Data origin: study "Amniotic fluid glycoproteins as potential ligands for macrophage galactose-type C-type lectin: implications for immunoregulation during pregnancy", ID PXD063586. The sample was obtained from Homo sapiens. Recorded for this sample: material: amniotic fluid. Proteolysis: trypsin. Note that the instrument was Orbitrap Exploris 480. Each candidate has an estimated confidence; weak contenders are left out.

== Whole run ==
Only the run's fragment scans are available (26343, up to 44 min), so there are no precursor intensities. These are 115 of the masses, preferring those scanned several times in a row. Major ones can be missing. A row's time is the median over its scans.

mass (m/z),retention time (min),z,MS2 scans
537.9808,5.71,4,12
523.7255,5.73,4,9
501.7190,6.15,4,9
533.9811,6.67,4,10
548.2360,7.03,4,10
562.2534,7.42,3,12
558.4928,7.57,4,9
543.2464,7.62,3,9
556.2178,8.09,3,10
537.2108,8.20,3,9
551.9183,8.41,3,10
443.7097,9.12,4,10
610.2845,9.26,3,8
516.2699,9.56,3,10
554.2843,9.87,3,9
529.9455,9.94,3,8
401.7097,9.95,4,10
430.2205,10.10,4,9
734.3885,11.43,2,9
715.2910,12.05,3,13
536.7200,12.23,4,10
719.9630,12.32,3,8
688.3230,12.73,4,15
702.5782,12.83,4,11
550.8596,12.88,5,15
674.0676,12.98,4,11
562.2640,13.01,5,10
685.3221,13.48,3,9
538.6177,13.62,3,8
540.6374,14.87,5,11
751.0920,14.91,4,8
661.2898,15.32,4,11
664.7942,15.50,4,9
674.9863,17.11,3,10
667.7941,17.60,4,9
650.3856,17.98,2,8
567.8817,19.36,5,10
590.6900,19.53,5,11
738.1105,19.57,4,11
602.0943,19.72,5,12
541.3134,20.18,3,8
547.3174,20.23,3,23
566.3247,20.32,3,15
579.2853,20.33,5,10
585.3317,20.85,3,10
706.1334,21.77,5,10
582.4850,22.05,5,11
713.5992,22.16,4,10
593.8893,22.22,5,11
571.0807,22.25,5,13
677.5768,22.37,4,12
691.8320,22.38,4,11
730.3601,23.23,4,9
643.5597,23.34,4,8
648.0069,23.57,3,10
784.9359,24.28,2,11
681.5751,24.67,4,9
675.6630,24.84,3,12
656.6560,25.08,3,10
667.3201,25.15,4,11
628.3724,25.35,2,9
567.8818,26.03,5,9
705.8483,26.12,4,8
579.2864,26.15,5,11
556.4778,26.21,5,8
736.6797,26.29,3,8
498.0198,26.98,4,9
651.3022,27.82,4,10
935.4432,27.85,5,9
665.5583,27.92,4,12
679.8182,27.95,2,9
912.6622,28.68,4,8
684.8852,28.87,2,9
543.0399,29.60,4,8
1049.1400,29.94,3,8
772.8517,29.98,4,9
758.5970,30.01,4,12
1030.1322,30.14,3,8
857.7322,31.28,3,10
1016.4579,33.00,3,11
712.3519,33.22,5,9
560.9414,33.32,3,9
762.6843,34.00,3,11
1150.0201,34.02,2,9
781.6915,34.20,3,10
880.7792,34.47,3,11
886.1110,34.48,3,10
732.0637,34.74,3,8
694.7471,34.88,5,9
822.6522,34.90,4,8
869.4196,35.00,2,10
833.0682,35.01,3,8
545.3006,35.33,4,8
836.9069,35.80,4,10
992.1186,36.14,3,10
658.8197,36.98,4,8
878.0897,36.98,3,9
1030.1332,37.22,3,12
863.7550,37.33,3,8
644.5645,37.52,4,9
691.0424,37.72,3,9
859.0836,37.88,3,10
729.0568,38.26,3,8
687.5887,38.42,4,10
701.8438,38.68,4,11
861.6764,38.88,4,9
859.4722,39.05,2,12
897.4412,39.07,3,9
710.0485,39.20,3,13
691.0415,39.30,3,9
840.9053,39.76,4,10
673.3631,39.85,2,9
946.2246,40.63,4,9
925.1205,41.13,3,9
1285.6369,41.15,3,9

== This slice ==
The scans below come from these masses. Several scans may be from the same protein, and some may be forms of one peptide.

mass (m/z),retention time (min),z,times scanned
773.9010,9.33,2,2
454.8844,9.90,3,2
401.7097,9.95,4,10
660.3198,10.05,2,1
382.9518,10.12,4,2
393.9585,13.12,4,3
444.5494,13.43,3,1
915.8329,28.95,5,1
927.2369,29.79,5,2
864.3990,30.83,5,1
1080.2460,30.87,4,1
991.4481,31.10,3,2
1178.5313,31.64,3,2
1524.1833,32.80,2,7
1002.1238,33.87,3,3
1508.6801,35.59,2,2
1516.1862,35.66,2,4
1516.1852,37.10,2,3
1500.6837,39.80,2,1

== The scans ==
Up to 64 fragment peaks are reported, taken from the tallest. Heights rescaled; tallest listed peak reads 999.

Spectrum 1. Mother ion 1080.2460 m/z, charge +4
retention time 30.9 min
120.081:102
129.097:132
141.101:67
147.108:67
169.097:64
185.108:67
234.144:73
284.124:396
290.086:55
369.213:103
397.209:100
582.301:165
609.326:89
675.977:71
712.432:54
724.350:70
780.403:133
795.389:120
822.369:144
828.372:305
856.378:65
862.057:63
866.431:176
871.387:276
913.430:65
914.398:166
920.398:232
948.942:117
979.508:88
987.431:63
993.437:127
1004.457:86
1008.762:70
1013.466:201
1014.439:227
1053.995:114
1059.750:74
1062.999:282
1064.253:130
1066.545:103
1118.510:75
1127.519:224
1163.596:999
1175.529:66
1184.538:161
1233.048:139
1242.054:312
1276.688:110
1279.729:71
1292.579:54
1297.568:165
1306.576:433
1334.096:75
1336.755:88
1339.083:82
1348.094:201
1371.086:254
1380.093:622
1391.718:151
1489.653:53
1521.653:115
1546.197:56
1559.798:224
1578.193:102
Match: no confident match

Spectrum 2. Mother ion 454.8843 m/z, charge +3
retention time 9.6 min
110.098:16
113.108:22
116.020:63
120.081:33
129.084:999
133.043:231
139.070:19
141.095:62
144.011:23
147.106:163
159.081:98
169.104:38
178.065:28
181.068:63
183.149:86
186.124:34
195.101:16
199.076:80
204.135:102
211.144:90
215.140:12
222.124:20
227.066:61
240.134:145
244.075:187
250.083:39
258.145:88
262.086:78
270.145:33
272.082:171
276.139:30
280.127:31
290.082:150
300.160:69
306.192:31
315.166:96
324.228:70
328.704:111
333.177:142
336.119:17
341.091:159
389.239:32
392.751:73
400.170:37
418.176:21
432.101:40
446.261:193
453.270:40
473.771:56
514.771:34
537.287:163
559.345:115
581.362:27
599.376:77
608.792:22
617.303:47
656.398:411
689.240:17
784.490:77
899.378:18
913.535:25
Match: EC[Carbamidomethyl]C[Carbamidomethyl]EKPLLEK[Carbamidomethyl]
Confidence in the match: fair
Interpreted peaks: imm C(cam) = 133.043, y1-H2O = 186.124, y1 = 204.135, a2 = 262.086, b2 = 290.082, y2-H2O = 315.166, int PLL = 324.228, y5^2 = 328.704, y2 = 333.177, y6^2 = 392.751, int C[Carbamidomethyl]EK = 418.176, b3-H2O = 432.101, y3 = 446.261, int PLLE = 453.270, y8^2 = 537.287, y4 = 559.345, y9-NH3^2 = 608.792, y9^2 = 617.303, y5 = 656.398, b5-H2O = 689.240, y6 = 784.490, b7-H2O = 899.378, y7 = 913.535

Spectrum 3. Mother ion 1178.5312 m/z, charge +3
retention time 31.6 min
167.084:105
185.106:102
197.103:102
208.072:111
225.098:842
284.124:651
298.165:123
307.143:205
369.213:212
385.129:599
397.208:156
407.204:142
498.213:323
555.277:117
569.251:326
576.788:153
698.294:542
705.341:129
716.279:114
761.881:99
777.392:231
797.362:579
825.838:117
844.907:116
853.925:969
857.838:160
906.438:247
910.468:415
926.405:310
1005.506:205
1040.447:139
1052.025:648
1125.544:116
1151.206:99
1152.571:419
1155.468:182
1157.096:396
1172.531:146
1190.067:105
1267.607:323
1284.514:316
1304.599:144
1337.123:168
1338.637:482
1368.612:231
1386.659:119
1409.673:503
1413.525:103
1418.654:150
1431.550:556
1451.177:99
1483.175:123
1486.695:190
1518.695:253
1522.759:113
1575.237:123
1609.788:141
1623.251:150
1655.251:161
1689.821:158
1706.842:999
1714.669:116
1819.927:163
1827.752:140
Match: SHC[Carbamidomethyl]IAEVENDEMPADLPSLAADFVESK[Carbamidomethyl]DVC[Carbamidomethyl]K
Confidence in the match: speculative
Could also be: SHC[Carbamidomethyl]IAEVENDEMPADLPSLAADFVE[Carbamidomethyl]SKDVC[Carbamidomethyl]K [speculative]
These differ only in where the modification sits.
Interpreted peaks, assuming the first: a2 = 197.103, b2 = 225.098, int PAD = 284.124, y2 = 307.143, int PSLA = 369.213, b3 = 385.129, int PADL = 397.208, b4 = 498.213, int PSLAAD = 555.277, b5 = 569.251, b6 = 698.294, b7 = 797.362, b8 = 926.405, b9 = 1040.447, y20^2 = 1125.544, b10 = 1155.468, p-H2O^3 = 1172.531, y21^2 = 1190.067, b11 = 1284.514, y23^2 = 1304.599, y25^2 = 1418.654, y26^2 = 1483.175, y27^2 = 1518.695, y28^2 = 1575.237, y29^2 = 1655.251

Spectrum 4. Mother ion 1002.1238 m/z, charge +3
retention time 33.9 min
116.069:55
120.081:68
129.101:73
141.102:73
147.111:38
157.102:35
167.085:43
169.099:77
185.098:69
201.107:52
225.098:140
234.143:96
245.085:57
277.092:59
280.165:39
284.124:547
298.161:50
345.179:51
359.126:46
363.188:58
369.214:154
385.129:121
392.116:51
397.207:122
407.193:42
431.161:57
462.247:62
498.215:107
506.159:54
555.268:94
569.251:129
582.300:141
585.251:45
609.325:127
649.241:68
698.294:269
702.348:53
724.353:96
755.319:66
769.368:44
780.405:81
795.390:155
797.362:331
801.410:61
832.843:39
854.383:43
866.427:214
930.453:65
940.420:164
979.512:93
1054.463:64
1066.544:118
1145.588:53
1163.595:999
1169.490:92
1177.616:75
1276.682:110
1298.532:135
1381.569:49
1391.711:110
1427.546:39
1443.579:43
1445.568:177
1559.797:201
Match: SHC[Carbamidomethyl]IAEVE[Methyl]NDEM[Oxidation]PADLPSLAADFVESK
Confidence in the match: good
Interpreted peaks: imm F = 120.081, y1-H2O = 129.101, int PA-CO = 141.102, y1 = 147.111, int PA = 169.099, b2 = 225.098, y2 = 234.143, int PAD = 284.124, y3-H2O = 345.179, y3 = 363.188, int PSLA = 369.214, b3 = 385.129, int DEM[Oxidation] = 392.116, int PADL = 397.207, int M[Oxidation]PAD = 431.161, b4 = 498.215, int NDEM[Oxidation] = 506.159, b5 = 569.251, y11^2 = 582.300, b10^2 = 585.251, y5 = 609.325, b6 = 698.294, y6 = 724.353, a7 = 769.368, y15^2 = 780.405, y7 = 795.390, b7 = 797.362, y8 = 866.427, b8 = 940.420, y9 = 979.512, b9 = 1054.463, y10 = 1066.544, y11-H2O = 1145.588, y11 = 1163.595, b10 = 1169.490, y12 = 1276.682, b11 = 1298.532, b12-CH4SO = 1381.569, y13 = 1391.711, b12-H2O = 1427.546, b12 = 1445.568, y15 = 1559.797

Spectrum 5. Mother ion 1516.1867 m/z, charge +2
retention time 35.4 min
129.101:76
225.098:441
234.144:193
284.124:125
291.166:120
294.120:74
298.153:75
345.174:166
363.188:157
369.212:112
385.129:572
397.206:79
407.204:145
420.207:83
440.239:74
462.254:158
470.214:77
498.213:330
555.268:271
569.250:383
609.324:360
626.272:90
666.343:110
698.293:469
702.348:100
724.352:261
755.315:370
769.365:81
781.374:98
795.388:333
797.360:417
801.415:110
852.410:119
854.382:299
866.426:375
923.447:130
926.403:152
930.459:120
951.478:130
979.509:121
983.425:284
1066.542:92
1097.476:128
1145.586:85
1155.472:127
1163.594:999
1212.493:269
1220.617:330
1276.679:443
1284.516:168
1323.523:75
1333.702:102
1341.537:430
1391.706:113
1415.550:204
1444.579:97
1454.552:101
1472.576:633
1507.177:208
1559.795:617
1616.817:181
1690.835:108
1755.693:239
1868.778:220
Match: SHC[Carbamidomethyl]IAEVE[Carbamidomethyl]NDEMPADLPSLAADFVESK
Confidence in the match: speculative
Could also be: SHC[Carbamidomethyl]IAE[Carbamidomethyl]VENDEMPADLPSLAADFVESK [speculative]; SHC[Carbamidomethyl]IAEVENDE[Carbamidomethyl]MPADLPSLAADFVESK [speculative]; SHC[Carbamidomethyl]IAEVEND[Carbamidomethyl]EMPADLPSLAADFVESK [speculative]
These differ only in where the modification sits.
Interpreted peaks, assuming the first: y1-H2O = 129.101, b2 = 225.098, y2 = 234.144, int PAD = 284.124, y3-H2O = 345.174, y3 = 363.188, int PSLA = 369.212, b3 = 385.129, int PADL = 397.206, y4 = 462.254, b4 = 498.213, b5 = 569.250, y5 = 609.324, b6 = 698.293, y6 = 724.352, a7 = 769.365, y7 = 795.388, b7 = 797.360, y8 = 866.426, y9 = 979.509, b8 = 983.425, y10 = 1066.542, b9 = 1097.476, y11-H2O = 1145.586, y11 = 1163.594, b10 = 1212.493, y12 = 1276.679, b11-H2O = 1323.523, b11 = 1341.537, y13 = 1391.706, a12 = 1444.579, b12 = 1472.576, p-H2O^2 = 1507.177, y15 = 1559.795, y16 = 1690.835, b15 = 1755.693, b16 = 1868.778

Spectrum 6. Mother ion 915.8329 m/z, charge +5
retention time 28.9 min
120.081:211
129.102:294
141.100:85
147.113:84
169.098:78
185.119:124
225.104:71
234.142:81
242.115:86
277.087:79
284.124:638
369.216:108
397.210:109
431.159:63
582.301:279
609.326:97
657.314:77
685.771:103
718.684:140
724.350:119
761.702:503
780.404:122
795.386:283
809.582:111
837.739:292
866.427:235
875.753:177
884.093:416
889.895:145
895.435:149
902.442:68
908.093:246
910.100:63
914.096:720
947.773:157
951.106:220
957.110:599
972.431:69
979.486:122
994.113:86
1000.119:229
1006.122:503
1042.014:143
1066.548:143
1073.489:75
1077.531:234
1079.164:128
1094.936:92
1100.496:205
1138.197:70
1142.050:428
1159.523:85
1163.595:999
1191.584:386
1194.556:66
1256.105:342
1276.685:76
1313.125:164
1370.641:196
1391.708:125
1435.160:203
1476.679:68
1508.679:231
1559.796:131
Match: LKEC[Carbamidomethyl]C[Carbamidomethyl]EKPLLEKSH[Carbamidomethyl]C[Carbamidomethyl]IAEVENDEM[Oxidation]PADLPSLAADFVESK
Confidence in the match: speculative
Could also be: LKEC[Carbamidomethyl]C[Carbamidomethyl]EKPLLEK[Carbamidomethyl]SHC[Carbamidomethyl]IAEVENDEM[Oxidation]PADLPSLAADFVESK [speculative]; LK[Carbamidomethyl]EC[Carbamidomethyl]C[Carbamidomethyl]EKPLLEKSHC[Carbamidomethyl]IAEVENDEM[Oxidation]PADLPSLAADFVESK [speculative]; LKEC[Carbamidomethyl]C[Carbamidomethyl]EK[Carbamidomethyl]PLLEKSHC[Carbamidomethyl]IAEVENDEM[Oxidation]PADLPSLAADFVESK [speculative]
These differ only in where the modification sits.
Interpreted peaks, assuming the first: imm F = 120.081, y1-H2O = 129.102, int PA-CO = 141.100, y1 = 147.113, int PA = 169.098, y2 = 234.142, int EM[Oxidation] = 277.087, int PAD = 284.124, int PSLA = 369.216, int PADL = 397.210, int M[Oxidation]PAD = 431.159, y11^2 = 582.301, y5 = 609.326, b15^3 = 657.314, b17^3 = 718.684, y6 = 724.350, b18^3 = 761.702, y15^2 = 780.404, y7 = 795.386, b20^3 = 837.739, y8 = 866.427, b21^3 = 875.753, b22^3 = 914.096, b23^3 = 957.110, b24^3 = 1006.122, b16^2 = 1042.014, y10 = 1066.548, b17^2 = 1077.531, b27^3 = 1100.496, b28^3 = 1138.197, b18^2 = 1142.050, y11 = 1163.595, b19^2 = 1191.584, b20^2 = 1256.105, y12 = 1276.685, b21^2 = 1313.125, b22^2 = 1370.641, y13 = 1391.708, b23^2 = 1435.160, b24^2 = 1508.679, y15 = 1559.796

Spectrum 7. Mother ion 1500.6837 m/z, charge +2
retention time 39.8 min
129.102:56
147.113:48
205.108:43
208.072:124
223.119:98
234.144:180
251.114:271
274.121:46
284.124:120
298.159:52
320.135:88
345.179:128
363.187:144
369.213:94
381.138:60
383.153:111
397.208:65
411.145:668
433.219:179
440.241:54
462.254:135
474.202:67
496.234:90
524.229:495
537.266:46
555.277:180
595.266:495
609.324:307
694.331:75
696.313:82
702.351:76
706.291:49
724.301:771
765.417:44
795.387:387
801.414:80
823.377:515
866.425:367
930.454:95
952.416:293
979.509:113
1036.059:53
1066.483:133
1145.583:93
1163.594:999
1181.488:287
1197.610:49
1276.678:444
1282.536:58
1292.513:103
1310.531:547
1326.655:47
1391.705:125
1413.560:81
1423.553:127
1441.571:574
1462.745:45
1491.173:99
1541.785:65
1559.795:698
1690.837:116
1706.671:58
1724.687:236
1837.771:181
Against scan 4, this peptide measures about 4.00 Da lighter. Shared peaks include scan 4's y5, y7, y8, y9, y11, y12, y13 and y15. Moved by the same mass: that scan's b12 to 1441.571.
Match: [Delta:H(2)C(2)]-SHC[Carbamidomethyl]IAEVENDEMPADLPSLAADFVESK
Confidence in the match: good
Interpreted peaks: y1-H2O = 129.102, y1 = 147.113, a2 = 223.119, y2 = 234.144, b2 = 251.114, int C[Carbamidomethyl]I = 274.121, int PAD = 284.124, y3-H2O = 345.179, y3 = 363.187, int PSLA = 369.213, a3 = 383.153, int PADL = 397.208, b3 = 411.145, y4 = 462.254, int C[Carbamidomethyl]IAE = 474.202, a4 = 496.234, b4 = 524.229, int PSLAAD = 555.277, b5 = 595.266, y5 = 609.324, a6 = 696.313, b6-H2O = 706.291, b6 = 724.301, y7 = 795.387, b7 = 823.377, y8 = 866.425, b8 = 952.416, y9 = 979.509, y11-H2O = 1145.583, y11 = 1163.594, b10 = 1181.488, y12 = 1276.678, a11 = 1282.536, b11-H2O = 1292.513, b11 = 1310.531, y13 = 1391.705, b12-H2O = 1423.553, b12 = 1441.571, y14 = 1462.745, y15-H2O = 1541.785, y15 = 1559.795, y16 = 1690.837, b15-H2O = 1706.671, b15 = 1724.687, b16 = 1837.771

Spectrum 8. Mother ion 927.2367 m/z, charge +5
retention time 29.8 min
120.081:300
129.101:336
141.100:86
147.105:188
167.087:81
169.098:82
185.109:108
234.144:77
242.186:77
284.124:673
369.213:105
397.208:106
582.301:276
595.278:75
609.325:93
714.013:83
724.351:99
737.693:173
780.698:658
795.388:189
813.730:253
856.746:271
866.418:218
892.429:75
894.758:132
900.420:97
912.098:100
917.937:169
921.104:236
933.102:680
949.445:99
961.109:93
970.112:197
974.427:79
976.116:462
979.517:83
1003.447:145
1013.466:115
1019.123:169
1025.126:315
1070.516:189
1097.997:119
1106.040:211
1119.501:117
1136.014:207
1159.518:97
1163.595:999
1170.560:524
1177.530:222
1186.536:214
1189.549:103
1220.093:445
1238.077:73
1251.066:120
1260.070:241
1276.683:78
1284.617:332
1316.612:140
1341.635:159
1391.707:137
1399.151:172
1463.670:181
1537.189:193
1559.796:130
Match: LKEC[Carbamidomethyl]C[Carbamidomethyl]EK[Glutaryl]PLLEKSHC[Carbamidomethyl]IAEVENDEM[Oxidation]PADLPSLAADFVESK
Confidence in the match: tentative
Could also be: LK[Glutaryl]EC[Carbamidomethyl]C[Carbamidomethyl]EKPLLEKSHC[Carbamidomethyl]IAEVENDEM[Oxidation]PADLPSLAADFVESK [speculative]; LKEC[Carbamidomethyl]C[Carbamidomethyl]EKPLLEK[Glutaryl]SHC[Carbamidomethyl]IAEVENDEM[Oxidation]PADLPSLAADFVESK [speculative]
These differ only in where the modification sits.
Interpreted peaks, assuming the first: imm F = 120.081, y1-H2O = 129.101, int PA = 169.098, y2 = 234.144, b2 = 242.186, int PAD = 284.124, int PSLA = 369.213, int PADL = 397.208, y11^2 = 582.301, y5 = 609.325, b16^3 = 714.013, y6 = 724.351, b17^3 = 737.693, y7 = 795.388, b19^3 = 813.730, b20^3 = 856.746, y8 = 866.418, b21^3 = 894.758, b22^3 = 933.102, b23^3 = 976.116, y9 = 979.517, b24^3 = 1025.126, b16^2 = 1070.516, b17^2 = 1106.040, b27^3 = 1119.501, b8 = 1159.518, y11 = 1163.595, b18^2 = 1170.560, b29^3 = 1189.549, b19^2 = 1220.093, y23-H2O^2 = 1238.077, y12 = 1276.683, b20^2 = 1284.617, b21^2 = 1341.635, y13 = 1391.707, b22^2 = 1399.151, b23^2 = 1463.670, b24^2 = 1537.189, y15 = 1559.796

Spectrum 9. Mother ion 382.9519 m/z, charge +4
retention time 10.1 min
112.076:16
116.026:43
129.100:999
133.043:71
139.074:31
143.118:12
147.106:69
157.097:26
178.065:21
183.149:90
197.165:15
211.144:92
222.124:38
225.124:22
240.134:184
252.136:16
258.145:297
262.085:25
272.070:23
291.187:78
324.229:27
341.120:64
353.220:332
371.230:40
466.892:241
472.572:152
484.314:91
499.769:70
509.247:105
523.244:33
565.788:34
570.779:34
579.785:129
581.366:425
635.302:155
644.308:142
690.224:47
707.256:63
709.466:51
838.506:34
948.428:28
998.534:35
Match: LKEC[Carbamidomethyl]C[Carbamidomethyl]EKPLLE[Dehydrated]K
Confidence in the match: good
Interpreted peaks: imm C(cam) = 133.043, int PL-CO = 183.149, int PL = 211.144, int LE[Dehydrated] = 225.124, y2-H2O = 240.134, y2 = 258.145, y5^2 = 291.187, int PLL = 324.229, b3-H2O = 353.220, b3 = 371.230, y11^3 = 472.572, y4 = 484.314, y8^2 = 499.769, b8^2 = 523.244, b9-H2O^2 = 570.779, b9^2 = 579.785, y5 = 581.366, y10-H2O^2 = 635.302, y10^2 = 644.308, y6 = 709.466, y7 = 838.506, b7 = 948.428, y8 = 998.534

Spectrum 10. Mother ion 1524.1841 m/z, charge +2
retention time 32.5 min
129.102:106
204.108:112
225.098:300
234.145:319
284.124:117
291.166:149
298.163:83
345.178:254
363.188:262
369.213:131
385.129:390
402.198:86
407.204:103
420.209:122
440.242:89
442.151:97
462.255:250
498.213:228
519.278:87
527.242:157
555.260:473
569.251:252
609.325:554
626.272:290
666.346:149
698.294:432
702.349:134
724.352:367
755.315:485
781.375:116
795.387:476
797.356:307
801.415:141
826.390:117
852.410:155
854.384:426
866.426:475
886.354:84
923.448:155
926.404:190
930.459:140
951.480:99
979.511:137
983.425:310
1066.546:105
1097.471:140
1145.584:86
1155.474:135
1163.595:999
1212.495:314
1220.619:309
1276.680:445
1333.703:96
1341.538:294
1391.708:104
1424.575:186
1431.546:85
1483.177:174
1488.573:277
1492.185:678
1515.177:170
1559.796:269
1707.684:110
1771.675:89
Compared with scan 4, the neutral mass is about 43.00 Da heavier. The peaks in common include scan 4's y7, y8, y9, y10, y11, y12, y13 and y15. Shifted by that mass: that scan's b8 to 983.425, b9 to 1097.471, b10 to 1212.495, b11 to 1341.538, b12 to 1488.573.
Match: SHC[Carbamidomethyl]IAE[Carbamidomethyl]VENDEM[Oxidation]PADLPSLAADFVESK
Confidence in the match: tentative
Could also be: SHC[Carbamidomethyl]IAEVE[Carbamidomethyl]NDEM[Oxidation]PADLPSLAADFVESK [speculative]
These differ only in where the modification sits.
Interpreted peaks, assuming the first: y1-H2O = 129.102, b2 = 225.098, y2 = 234.145, int PAD = 284.124, y3-H2O = 345.178, y3 = 363.188, int PSLA = 369.213, b3 = 385.129, y4 = 462.255, b4 = 498.213, b5 = 569.251, y5 = 609.325, y6 = 724.352, b6 = 755.315, y7 = 795.387, a7 = 826.390, b7 = 854.384, y8 = 866.426, b15^2 = 886.354, y9 = 979.511, b8 = 983.425, y10 = 1066.546, b9 = 1097.471, y11-H2O = 1145.584, y11 = 1163.595, b10 = 1212.495, y12 = 1276.680, b11 = 1341.538, y13 = 1391.708, b12-CH4SO = 1424.575, b12 = 1488.573, p-CH4SO^2 = 1492.185, p-H2O^2 = 1515.177, y15 = 1559.796, b15-CH4SO = 1707.684

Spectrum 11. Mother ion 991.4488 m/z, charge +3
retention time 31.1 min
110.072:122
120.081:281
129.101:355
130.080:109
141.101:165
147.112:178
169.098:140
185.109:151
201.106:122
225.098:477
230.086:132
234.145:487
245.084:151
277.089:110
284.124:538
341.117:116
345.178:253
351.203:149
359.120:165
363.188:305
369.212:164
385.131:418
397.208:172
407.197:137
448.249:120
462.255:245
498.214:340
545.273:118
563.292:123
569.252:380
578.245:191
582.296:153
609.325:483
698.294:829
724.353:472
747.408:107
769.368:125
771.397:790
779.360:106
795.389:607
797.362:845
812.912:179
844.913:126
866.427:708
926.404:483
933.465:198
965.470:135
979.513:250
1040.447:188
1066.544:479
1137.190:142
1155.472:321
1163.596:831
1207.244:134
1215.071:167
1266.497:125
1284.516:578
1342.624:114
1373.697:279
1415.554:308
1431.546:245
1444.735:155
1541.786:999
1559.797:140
Compared with scan 4, this peptide measures about 32.02 Da lighter. Shared peaks include scan 4's y5, y6, y7, y8, y9, y10, y11 and y11^2.
Match: SHC[Carbamidomethyl]IAEVENDEM[Oxidation]PAD[Dehydrated]LPSLAADFVESK
Confidence in the match: good
Interpreted peaks: imm H = 110.072, imm F = 120.081, y1-H2O = 129.101, int PA-CO = 141.101, y1 = 147.112, int PA = 169.098, b2 = 225.098, y2 = 234.145, y3-H2O = 345.178, int END = 359.120, y3 = 363.188, int PSLA = 369.212, b3 = 385.131, y4 = 462.255, b4 = 498.214, b5 = 569.252, b10^2 = 578.245, y11^2 = 582.296, y5 = 609.325, b6 = 698.294, y6 = 724.353, a7 = 769.368, y15^2 = 771.397, y7 = 795.389, b7 = 797.362, y16-CH4SO^2 = 812.912, y16^2 = 844.913, y8 = 866.427, b8 = 926.404, y9 = 979.513, b9 = 1040.447, y10 = 1066.544, b10 = 1155.472, y11 = 1163.596, b11-H2O = 1266.497, b11 = 1284.516, y13 = 1373.697, b12 = 1431.546, y14 = 1444.735, y15 = 1541.786

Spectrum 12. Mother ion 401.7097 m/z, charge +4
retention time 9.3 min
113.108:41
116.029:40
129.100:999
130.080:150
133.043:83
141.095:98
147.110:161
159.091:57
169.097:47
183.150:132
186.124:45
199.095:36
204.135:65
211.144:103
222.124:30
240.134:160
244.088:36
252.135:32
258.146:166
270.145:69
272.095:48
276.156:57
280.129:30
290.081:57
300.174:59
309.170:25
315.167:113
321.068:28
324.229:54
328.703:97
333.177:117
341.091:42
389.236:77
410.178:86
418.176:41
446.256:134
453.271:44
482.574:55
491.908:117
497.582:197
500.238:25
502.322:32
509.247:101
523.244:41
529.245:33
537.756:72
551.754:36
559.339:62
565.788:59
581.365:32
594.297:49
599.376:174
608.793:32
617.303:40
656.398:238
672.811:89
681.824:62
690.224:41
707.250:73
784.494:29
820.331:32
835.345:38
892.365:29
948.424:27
Match: LKEC[Carbamidomethyl]C[Carbamidomethyl]EKPLLE[Carbamidomethyl]K
Confidence in the match: speculative
Could also be: LKEC[Carbamidomethyl]C[Carbamidomethyl]EK[Carbamidomethyl]PLLEK [speculative]; LKEC[Carbamidomethyl]C[Carbamidomethyl]EKPLLEK[Carbamidomethyl] [speculative]
These differ only in where the modification sits.
Interpreted peaks, assuming the first: imm C(cam) = 133.043, y1 = 147.110, y2-H2O = 315.167, int PLL = 324.229, y5^2 = 328.703, y2 = 333.177, int KEC[Carbamidomethyl] = 418.176, y3 = 446.256, y11^3 = 497.582, b8^2 = 523.244, y4 = 559.339, y9-NH3^2 = 608.793, y9^2 = 617.303, y5 = 656.398, y10-H2O^2 = 672.811, y10^2 = 681.824, y6 = 784.494, b6 = 820.331, b7 = 948.424

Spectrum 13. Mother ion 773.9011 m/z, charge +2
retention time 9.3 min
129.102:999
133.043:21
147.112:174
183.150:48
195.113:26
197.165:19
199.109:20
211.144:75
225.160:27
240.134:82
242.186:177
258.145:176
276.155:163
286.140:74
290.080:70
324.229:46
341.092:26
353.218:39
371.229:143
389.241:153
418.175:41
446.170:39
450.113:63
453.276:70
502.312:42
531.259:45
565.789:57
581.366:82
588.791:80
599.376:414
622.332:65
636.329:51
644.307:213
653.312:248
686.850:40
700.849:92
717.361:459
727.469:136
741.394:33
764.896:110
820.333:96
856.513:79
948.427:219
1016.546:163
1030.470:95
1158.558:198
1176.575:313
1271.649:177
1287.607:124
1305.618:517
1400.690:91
Compared with scan 9, the neutral mass is about 18.01 Da heavier. The peaks in common include that scan's b3 and b7. Shifted by that mass: that scan's y2 to 276.155, y5 to 599.376, y6 to 727.469, y7 to 856.513, y8 to 1016.546.
Match: LKEC[Carbamidomethyl]C[Carbamidomethyl]EKPLLEK
Confidence in the match: firm
Interpreted peaks: y1-H2O = 129.102, imm C(cam) = 133.043, y1 = 147.112, int PL-CO = 183.150, int PL = 211.144, b2-NH3 = 225.160, b2 = 242.186, y2-H2O = 258.145, y2 = 276.155, int EC[Carbamidomethyl] = 290.080, int PLL = 324.229, b3-H2O = 353.218, b3 = 371.229, y3 = 389.241, int KEC[Carbamidomethyl] = 418.175, int EC[Carbamidomethyl]C[Carbamidomethyl] = 450.113, b4 = 531.259, y5-H2O = 581.366, y9^2 = 588.791, y5 = 599.376, b10^2 = 636.329, y10-H2O^2 = 644.307, y10^2 = 653.312, b11^2 = 700.849, y11^2 = 717.361, y6 = 727.469, p-H2O^2 = 764.896, b6 = 820.333, y7 = 856.513, b7 = 948.427, y8 = 1016.546, b9 = 1158.558, y9 = 1176.575, b10 = 1271.649, y10-H2O = 1287.607, y10 = 1305.618, b11 = 1400.690

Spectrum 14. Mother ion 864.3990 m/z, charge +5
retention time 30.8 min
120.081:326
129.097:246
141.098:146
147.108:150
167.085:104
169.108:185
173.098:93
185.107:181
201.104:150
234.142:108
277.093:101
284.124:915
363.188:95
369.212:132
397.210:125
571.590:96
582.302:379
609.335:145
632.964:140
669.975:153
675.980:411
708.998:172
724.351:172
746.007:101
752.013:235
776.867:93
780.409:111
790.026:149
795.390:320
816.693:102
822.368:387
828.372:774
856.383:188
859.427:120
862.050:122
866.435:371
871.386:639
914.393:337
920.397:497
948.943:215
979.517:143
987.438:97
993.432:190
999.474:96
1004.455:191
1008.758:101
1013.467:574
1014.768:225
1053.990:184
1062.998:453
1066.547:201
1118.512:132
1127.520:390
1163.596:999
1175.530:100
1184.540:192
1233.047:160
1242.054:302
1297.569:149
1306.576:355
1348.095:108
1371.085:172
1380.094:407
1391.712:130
Match: no reliable match

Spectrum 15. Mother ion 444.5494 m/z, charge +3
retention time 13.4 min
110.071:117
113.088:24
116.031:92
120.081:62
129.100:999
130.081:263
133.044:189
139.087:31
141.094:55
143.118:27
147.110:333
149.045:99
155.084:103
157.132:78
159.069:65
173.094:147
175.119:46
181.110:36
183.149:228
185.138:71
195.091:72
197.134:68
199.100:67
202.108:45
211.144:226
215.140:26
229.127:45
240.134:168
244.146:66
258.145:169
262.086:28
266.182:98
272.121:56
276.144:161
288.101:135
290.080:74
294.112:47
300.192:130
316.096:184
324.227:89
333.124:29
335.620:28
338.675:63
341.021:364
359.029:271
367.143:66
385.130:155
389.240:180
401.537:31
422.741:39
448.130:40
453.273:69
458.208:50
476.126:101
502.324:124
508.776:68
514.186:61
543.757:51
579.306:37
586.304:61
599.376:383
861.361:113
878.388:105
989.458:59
Relative to scan 13, the neutral mass is about 215.16 Da lighter. The peaks in common include that scan's y3 and y5. Shifted by that mass: that scan's b4 to 316.096 (b2 here).
Match: [Delta:H(2)C(2)]-EC[Carbamidomethyl]C[Carbamidomethyl]EKPLLEK
Confidence in the match: good
Interpreted peaks: imm C(cam) = 133.044, y2-H2O = 258.145, a2 = 288.101, y5^2 = 300.192, b2 = 316.096, int PLL = 324.227, y3 = 389.240, a3 = 448.130, int PLLE = 453.273, b3 = 476.126, y4 = 502.324, y8^2 = 508.776, y5 = 599.376

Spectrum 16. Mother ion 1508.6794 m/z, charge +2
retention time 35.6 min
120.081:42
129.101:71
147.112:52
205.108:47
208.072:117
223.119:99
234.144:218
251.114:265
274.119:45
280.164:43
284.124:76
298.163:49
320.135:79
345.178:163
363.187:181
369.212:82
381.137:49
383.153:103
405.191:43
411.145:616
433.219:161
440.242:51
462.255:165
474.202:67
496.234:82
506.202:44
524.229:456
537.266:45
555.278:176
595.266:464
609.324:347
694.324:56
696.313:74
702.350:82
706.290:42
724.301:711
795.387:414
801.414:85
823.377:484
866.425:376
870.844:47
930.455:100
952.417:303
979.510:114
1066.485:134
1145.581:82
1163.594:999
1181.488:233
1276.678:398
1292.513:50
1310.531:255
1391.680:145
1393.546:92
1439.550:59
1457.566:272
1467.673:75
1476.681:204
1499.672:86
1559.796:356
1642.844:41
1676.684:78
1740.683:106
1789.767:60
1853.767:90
Compared with scan 7, the neutral mass is about 15.99 Da heavier. The peaks in common include that scan's y4, y5, y7, y8, y9, y11, y12 and y15. Shifted by that mass: that scan's b12 to 1457.566, b15 to 1740.683, b16 to 1853.767.
Match: [Delta:H(2)C(2)]-SHC[Carbamidomethyl]IAEVENDEM[Oxidation]PADLPSLAADFVESK
Confidence in the match: good
Interpreted peaks: imm F = 120.081, y1-H2O = 129.101, y1 = 147.112, a2 = 223.119, y2 = 234.144, b2 = 251.114, int PAD = 284.124, y3-H2O = 345.178, y3 = 363.187, int PSLA = 369.212, a3 = 383.153, b3 = 411.145, y4 = 462.255, int C[Carbamidomethyl]IAE = 474.202, a4 = 496.234, b4 = 524.229, int PSLAAD = 555.278, b5 = 595.266, y5 = 609.324, y7 = 795.387, b7 = 823.377, y8 = 866.425, b15^2 = 870.844, b8 = 952.417, y9 = 979.510, y11-H2O = 1145.581, y11 = 1163.594, b10 = 1181.488, y12 = 1276.678, b11-H2O = 1292.513, b11 = 1310.531, b12-H2O = 1439.550, b12 = 1457.566, p-CH4SO^2 = 1476.681, p-H2O^2 = 1499.672, y15 = 1559.796, b15-CH4SO = 1676.684, b15 = 1740.683, b16-CH4SO = 1789.767, b16 = 1853.767

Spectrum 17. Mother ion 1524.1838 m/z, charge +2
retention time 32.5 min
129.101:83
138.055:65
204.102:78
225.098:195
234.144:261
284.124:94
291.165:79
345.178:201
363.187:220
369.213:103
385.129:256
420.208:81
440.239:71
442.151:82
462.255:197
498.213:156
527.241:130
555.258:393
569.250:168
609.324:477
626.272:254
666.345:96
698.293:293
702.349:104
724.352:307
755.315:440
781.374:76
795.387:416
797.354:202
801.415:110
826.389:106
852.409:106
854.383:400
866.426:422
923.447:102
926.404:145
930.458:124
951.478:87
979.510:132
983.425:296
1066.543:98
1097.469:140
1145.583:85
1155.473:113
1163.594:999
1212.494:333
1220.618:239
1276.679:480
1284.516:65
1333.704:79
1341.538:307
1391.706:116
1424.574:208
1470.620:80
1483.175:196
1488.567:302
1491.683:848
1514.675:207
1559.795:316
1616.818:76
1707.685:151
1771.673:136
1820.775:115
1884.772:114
Compared with scan 16, the neutral mass is about 31.01 Da heavier. Shared peaks include that scan's y4, y5, y7, y8, y9, y11, y12 and y15. Shifted by that mass: that scan's b7 to 854.383, b8 to 983.425, b10 to 1212.494, b11 to 1341.538, b12 to 1488.567.
Match: SHC[Carbamidomethyl]IAE[Carbamidomethyl]VENDEM[Oxidation]PADLPSLAADFVESK
Confidence in the match: tentative
Could also be: SHC[Carbamidomethyl]IAEVE[Carbamidomethyl]NDEM[Oxidation]PADLPSLAADFVESK [speculative]
These differ only in where the modification sits.
Interpreted peaks, assuming the first: y1-H2O = 129.101, b2 = 225.098, y2 = 234.144, int PAD = 284.124, y3-H2O = 345.178, y3 = 363.187, int PSLA = 369.213, b3 = 385.129, y4 = 462.255, b4 = 498.213, b5 = 569.250, y5 = 609.324, y6 = 724.352, b6 = 755.315, y7 = 795.387, a7 = 826.389, b7 = 854.383, y8 = 866.426, y9 = 979.510, b8 = 983.425, y10 = 1066.543, b9 = 1097.469, y11-H2O = 1145.583, y11 = 1163.594, b10 = 1212.494, y12 = 1276.679, b11 = 1341.538, y13 = 1391.706, b12-CH4SO = 1424.574, b12 = 1488.567, y15 = 1559.795, b15-CH4SO = 1707.685, b16-CH4SO = 1820.775, b16 = 1884.772

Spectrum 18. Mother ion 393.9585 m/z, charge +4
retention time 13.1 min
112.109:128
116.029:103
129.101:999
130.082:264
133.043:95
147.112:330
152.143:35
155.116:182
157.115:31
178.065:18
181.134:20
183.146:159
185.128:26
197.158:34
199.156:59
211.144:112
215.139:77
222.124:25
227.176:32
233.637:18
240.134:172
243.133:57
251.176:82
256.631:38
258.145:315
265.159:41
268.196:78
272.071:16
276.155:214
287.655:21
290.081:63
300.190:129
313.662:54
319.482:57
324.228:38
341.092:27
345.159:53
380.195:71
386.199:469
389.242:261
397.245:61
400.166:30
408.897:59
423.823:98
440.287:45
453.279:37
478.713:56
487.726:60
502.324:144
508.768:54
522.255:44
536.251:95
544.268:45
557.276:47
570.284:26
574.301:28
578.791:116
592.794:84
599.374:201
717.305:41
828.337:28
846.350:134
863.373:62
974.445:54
Against scan 13, this peptide measures about 26.02 Da heavier. The peaks in common include scan 13's y1, y2, y3 and y5. Shifted by that mass: scan 13's b3 to 397.245, b4 to 557.276, b6 to 846.350, b7 to 974.445.
Match: [Delta:H(2)C(2)]-LKEC[Carbamidomethyl]C[Carbamidomethyl]EKPLLEK
Confidence in the match: good
Interpreted peaks: y1-H2O = 129.101, imm C(cam) = 133.043, y1 = 147.112, b2-NH3 = 251.176, y2-H2O = 258.145, y2 = 276.155, y5^2 = 300.190, int PLL = 324.228, y3 = 389.242, b3 = 397.245, b7^2 = 487.726, y4 = 502.324, b8^2 = 536.251, b4 = 557.276, b9^2 = 592.794, y5 = 599.374, b5 = 717.305, b6-H2O = 828.337, b6 = 846.350, b7 = 974.445

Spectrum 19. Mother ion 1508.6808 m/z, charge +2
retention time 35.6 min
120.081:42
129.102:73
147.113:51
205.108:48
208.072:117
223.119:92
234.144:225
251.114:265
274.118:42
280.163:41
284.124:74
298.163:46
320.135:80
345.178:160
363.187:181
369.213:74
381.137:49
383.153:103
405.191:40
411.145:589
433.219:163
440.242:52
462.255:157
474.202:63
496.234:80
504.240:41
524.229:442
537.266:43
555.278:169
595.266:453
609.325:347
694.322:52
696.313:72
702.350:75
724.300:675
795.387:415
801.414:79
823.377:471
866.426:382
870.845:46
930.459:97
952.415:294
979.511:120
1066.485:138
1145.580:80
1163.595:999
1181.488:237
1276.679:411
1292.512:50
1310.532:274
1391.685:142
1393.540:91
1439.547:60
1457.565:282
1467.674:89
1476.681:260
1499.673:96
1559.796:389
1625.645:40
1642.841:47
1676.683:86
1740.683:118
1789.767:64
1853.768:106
Same precursor as scan 16 and at about the same time. The peaks in common include that scan's y4, y5, y7, y8, y9, y11, y12 and y15.
Match: [Delta:H(2)C(2)]-SHC[Carbamidomethyl]IAEVENDEM[Oxidation]PADLPSLAADFVESK
Confidence in the match: good
Interpreted peaks: imm F = 120.081, y1-H2O = 129.102, y1 = 147.113, a2 = 223.119, y2 = 234.144, b2 = 251.114, int PAD = 284.124, y3-H2O = 345.178, y3 = 363.187, int PSLA = 369.213, a3 = 383.153, b3 = 411.145, y4 = 462.255, int C[Carbamidomethyl]IAE = 474.202, a4 = 496.234, b4 = 524.229, int PSLAAD = 555.278, b5 = 595.266, y5 = 609.325, y7 = 795.387, b7 = 823.377, y8 = 866.426, b15^2 = 870.845, b8 = 952.415, y9 = 979.511, y11-H2O = 1145.580, y11 = 1163.595, b10 = 1181.488, y12 = 1276.679, b11-H2O = 1292.512, b11 = 1310.532, b12-H2O = 1439.547, b12 = 1457.565, p-CH4SO^2 = 1476.681, p-H2O^2 = 1499.673, y15 = 1559.796, b14 = 1625.645, y16-CH4SO = 1642.841, b15-CH4SO = 1676.683, b15 = 1740.683, b16-CH4SO = 1789.767, b16 = 1853.768

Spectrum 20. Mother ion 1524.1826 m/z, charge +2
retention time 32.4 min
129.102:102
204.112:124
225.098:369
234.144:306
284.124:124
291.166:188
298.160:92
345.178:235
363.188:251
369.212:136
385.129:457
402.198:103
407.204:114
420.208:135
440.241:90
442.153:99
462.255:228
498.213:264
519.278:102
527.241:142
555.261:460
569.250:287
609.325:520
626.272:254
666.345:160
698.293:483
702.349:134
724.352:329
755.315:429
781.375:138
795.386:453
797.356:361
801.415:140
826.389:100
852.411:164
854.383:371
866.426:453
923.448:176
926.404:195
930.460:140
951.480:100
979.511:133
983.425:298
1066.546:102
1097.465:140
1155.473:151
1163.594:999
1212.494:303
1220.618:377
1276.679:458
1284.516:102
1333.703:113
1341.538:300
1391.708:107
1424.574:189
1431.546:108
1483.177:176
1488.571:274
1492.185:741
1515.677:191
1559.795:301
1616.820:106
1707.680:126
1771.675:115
Match: SHC[Carbamidomethyl]IAE[Carbamidomethyl]VENDEM[Oxidation]PADLPSLAADFVESK
Confidence in the match: tentative
Could also be: SHC[Carbamidomethyl]IAEVE[Carbamidomethyl]NDEM[Oxidation]PADLPSLAADFVESK [speculative]
These differ only in where the modification sits.
Interpreted peaks, assuming the first: y1-H2O = 129.102, b2 = 225.098, y2 = 234.144, int PAD = 284.124, y3-H2O = 345.178, y3 = 363.188, int PSLA = 369.212, b3 = 385.129, y4 = 462.255, b4 = 498.213, b5 = 569.250, y5 = 609.325, y6 = 724.352, b6 = 755.315, y7 = 795.386, a7 = 826.389, b7 = 854.383, y8 = 866.426, y9 = 979.511, b8 = 983.425, y10 = 1066.546, b9 = 1097.465, y11 = 1163.594, b10 = 1212.494, y12 = 1276.679, b11 = 1341.538, y13 = 1391.708, b12-CH4SO = 1424.574, b12 = 1488.571, p-CH4SO^2 = 1492.185, p-NH3^2 = 1515.677, y15 = 1559.795, b15 = 1771.675

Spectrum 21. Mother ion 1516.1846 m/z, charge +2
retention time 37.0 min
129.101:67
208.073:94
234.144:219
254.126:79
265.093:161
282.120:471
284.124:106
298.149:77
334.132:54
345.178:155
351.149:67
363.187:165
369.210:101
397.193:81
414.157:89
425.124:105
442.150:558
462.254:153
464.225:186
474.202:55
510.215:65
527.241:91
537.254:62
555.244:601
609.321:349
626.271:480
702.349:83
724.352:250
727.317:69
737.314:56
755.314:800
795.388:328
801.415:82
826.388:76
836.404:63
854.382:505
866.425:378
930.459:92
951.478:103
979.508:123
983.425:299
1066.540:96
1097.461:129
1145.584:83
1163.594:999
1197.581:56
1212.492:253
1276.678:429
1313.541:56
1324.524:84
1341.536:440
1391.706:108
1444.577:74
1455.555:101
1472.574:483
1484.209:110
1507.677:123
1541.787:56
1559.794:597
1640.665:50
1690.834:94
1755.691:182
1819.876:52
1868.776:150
Compared with scan 7, this peptide measures about 31.00 Da heavier. Recurring here: scan 7's y7, y8, y9, y11, y12, y13, y15 and y16. Shifted by that mass: scan 7's b2 to 282.120, b3 to 442.150, b5 to 626.271, b6 to 755.314, b7 to 854.382.
Match: [Carbamidomethyl]-SHC[Carbamidomethyl]IAEVENDEMPADLPSLAADFVESK
Confidence in the match: tentative
Could also be: SH[Carbamidomethyl]C[Carbamidomethyl]IAEVENDEMPADLPSLAADFVESK [speculative]
These differ only in where the modification sits.
Interpreted peaks, assuming the first: y1-H2O = 129.101, y2 = 234.144, a2 = 254.126, b2 = 282.120, int PAD = 284.124, y3-H2O = 345.178, y3 = 363.187, a3 = 414.157, b3 = 442.150, y4 = 462.254, int C[Carbamidomethyl]IAE = 474.202, y5 = 609.321, b5 = 626.271, y6 = 724.352, a6 = 727.317, b6 = 755.314, y7 = 795.388, a7 = 826.388, b7 = 854.382, y8 = 866.425, y9 = 979.508, b8 = 983.425, y10 = 1066.540, b9 = 1097.461, y11-H2O = 1145.584, y11 = 1163.594, b10 = 1212.492, y12 = 1276.678, a11 = 1313.541, b11 = 1341.536, y13 = 1391.706, a12 = 1444.577, b12-NH3 = 1455.555, b12 = 1472.574, p-NH3^2 = 1507.677, y15-H2O = 1541.787, y15 = 1559.794, b14 = 1640.665, y16 = 1690.834, b15 = 1755.691, y17 = 1819.876, b16 = 1868.776

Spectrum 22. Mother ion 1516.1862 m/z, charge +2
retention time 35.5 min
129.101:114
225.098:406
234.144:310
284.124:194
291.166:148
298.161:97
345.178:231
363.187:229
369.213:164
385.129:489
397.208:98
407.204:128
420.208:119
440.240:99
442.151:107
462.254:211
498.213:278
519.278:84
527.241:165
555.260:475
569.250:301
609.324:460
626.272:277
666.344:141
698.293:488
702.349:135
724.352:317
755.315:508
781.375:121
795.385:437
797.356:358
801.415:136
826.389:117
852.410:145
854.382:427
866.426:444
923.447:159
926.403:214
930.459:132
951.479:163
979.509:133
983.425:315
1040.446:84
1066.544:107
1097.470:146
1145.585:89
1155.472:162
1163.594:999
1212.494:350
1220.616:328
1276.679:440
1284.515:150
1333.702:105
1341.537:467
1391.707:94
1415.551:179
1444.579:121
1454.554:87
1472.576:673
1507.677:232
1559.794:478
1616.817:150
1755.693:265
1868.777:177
Match: SHC[Carbamidomethyl]IAE[Carbamidomethyl]VENDEMPADLPSLAADFVESK
Confidence in the match: speculative
Could also be: SHC[Carbamidomethyl]IAEVE[Carbamidomethyl]NDEMPADLPSLAADFVESK [speculative]; SHC[Carbamidomethyl]IAEVEND[Carbamidomethyl]EMPADLPSLAADFVESK [speculative]; SHC[Carbamidomethyl]IAEVENDE[Carbamidomethyl]MPADLPSLAADFVESK [speculative]
These differ only in where the modification sits.
Interpreted peaks, assuming the first: y1-H2O = 129.101, b2 = 225.098, y2 = 234.144, int PAD = 284.124, y3-H2O = 345.178, y3 = 363.187, int PSLA = 369.213, b3 = 385.129, int PADL = 397.208, y4 = 462.254, b4 = 498.213, b5 = 569.250, y5 = 609.324, y6 = 724.352, b6 = 755.315, y7 = 795.385, a7 = 826.389, b7 = 854.382, y8 = 866.426, y9 = 979.509, b8 = 983.425, y10 = 1066.544, b9 = 1097.470, y11-H2O = 1145.585, y11 = 1163.594, b10 = 1212.494, y12 = 1276.679, b11 = 1341.537, y13 = 1391.707, a12 = 1444.579, b12-H2O = 1454.554, b12 = 1472.576, p-NH3^2 = 1507.677, y15 = 1559.794, b15 = 1755.693, b16 = 1868.777

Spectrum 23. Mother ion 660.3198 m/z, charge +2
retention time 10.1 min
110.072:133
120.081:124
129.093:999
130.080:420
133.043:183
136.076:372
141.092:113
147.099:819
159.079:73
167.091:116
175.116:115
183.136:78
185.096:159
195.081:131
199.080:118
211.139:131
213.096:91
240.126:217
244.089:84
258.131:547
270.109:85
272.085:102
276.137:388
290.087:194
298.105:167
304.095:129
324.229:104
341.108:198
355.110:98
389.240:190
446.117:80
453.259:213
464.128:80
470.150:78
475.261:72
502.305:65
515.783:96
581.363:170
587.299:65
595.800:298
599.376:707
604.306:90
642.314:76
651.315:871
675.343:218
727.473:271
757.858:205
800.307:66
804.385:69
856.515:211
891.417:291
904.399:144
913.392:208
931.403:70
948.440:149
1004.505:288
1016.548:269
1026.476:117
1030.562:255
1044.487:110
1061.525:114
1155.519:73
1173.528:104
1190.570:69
Compared with scan 15, the neutral mass is about 12.00 Da lighter. Recurring here: scan 15's y3 and y5. Moved by the same mass: scan 15's b2 to 304.095, b3 to 464.128.
Match: EC[Propionamide]C[Carbamidomethyl]EKPLLEK
Confidence in the match: good
Interpreted peaks: imm C(cam) = 133.043, b2 = 304.095, int PLL = 324.229, y3 = 389.240, b3-H2O = 446.117, b3 = 464.128, y5-H2O = 581.363, y9^2 = 595.800, y5 = 599.376, p-H2O^2 = 651.315, y6 = 727.473, b6-H2O = 800.307, y7 = 856.515, b7-H2O = 913.392, b7 = 931.403, y8 = 1016.548, b8-H2O = 1026.476, b8 = 1044.487, b9-H2O = 1155.519, b9 = 1173.528

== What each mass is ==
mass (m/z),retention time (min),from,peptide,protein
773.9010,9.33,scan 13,LKEC[Carbamidomethyl]C[Carbamidomethyl]EKPLLEK,ALB
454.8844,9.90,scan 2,EC[Carbamidomethyl]C[Carbamidomethyl]EKPLLEK[Carbamidomethyl] (uncertain),"ALB, if the peptide is right"
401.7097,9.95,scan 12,LKEC[Carbamidomethyl]C[Carbamidomethyl]EKPLLE[Carbamidomethyl]K (only a guess),"ALB, if the peptide is right"
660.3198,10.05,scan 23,EC[Propionamide]C[Carbamidomethyl]EKPLLEK,ALB
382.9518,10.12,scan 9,LKEC[Carbamidomethyl]C[Carbamidomethyl]EKPLLE[Dehydrated]K,ALB
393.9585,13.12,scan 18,[Delta:H(2)C(2)]-LKEC[Carbamidomethyl]C[Carbamidomethyl]EKPLLEK,ALB
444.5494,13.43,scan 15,[Delta:H(2)C(2)]-EC[Carbamidomethyl]C[Carbamidomethyl]EKPLLEK,ALB
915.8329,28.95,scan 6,LKEC[Carbamidomethyl]C[Carbamidomethyl]EKPLLEKSH[Carbamidomethyl]C[Carbamidomethyl]IAEVENDEM[Oxidation]PADLPSLAADFVESK (only a guess),"ALB, if the peptide is right"
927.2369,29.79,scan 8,LKEC[Carbamidomethyl]C[Carbamidomethyl]EK[Glutaryl]PLLEKSHC[Carbamidomethyl]IAEVENDEM[Oxidation]PADLPSLAADFVESK (site uncertain),ALB
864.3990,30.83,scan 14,unlabelled,-
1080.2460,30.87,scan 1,unlabelled,-
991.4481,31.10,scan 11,SHC[Carbamidomethyl]IAEVENDEM[Oxidation]PAD[Dehydrated]LPSLAADFVESK,ALB
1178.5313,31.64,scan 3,SHC[Carbamidomethyl]IAEVENDEMPADLPSLAADFVESK[Carbamidomethyl]DVC[Carbamidomethyl]K (only a guess),"ALB, if the peptide is right"
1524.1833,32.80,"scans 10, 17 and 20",SHC[Carbamidomethyl]IAE[Carbamidomethyl]VENDEM[Oxidation]PADLPSLAADFVESK (uncertain),"ALB, if the peptide is right"
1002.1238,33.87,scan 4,SHC[Carbamidomethyl]IAEVE[Methyl]NDEM[Oxidation]PADLPSLAADFVESK,ALB
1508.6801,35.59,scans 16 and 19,[Delta:H(2)C(2)]-SHC[Carbamidomethyl]IAEVENDEM[Oxidation]PADLPSLAADFVESK,ALB
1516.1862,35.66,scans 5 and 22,SHC[Carbamidomethyl]IAE[Carbamidomethyl]VENDEMPADLPSLAADFVESK (only a guess),"ALB, if the peptide is right"
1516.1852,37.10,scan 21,[Carbamidomethyl]-SHC[Carbamidomethyl]IAEVENDEMPADLPSLAADFVESK (uncertain),"ALB, if the peptide is right"
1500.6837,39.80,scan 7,[Delta:H(2)C(2)]-SHC[Carbamidomethyl]IAEVENDEMPADLPSLAADFVESK,ALB

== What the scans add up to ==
- Scans 4, 7, 8, 9, 11, 13, 15, 16, 18, 19 and 23: 4 peptides of Albumin (ALB, P02768). These scans cover residues 299-337 of its 609 residues. Scans 2, 3, 5, 6, 10, 12, 17, 20, 21 and 22 may belong here too.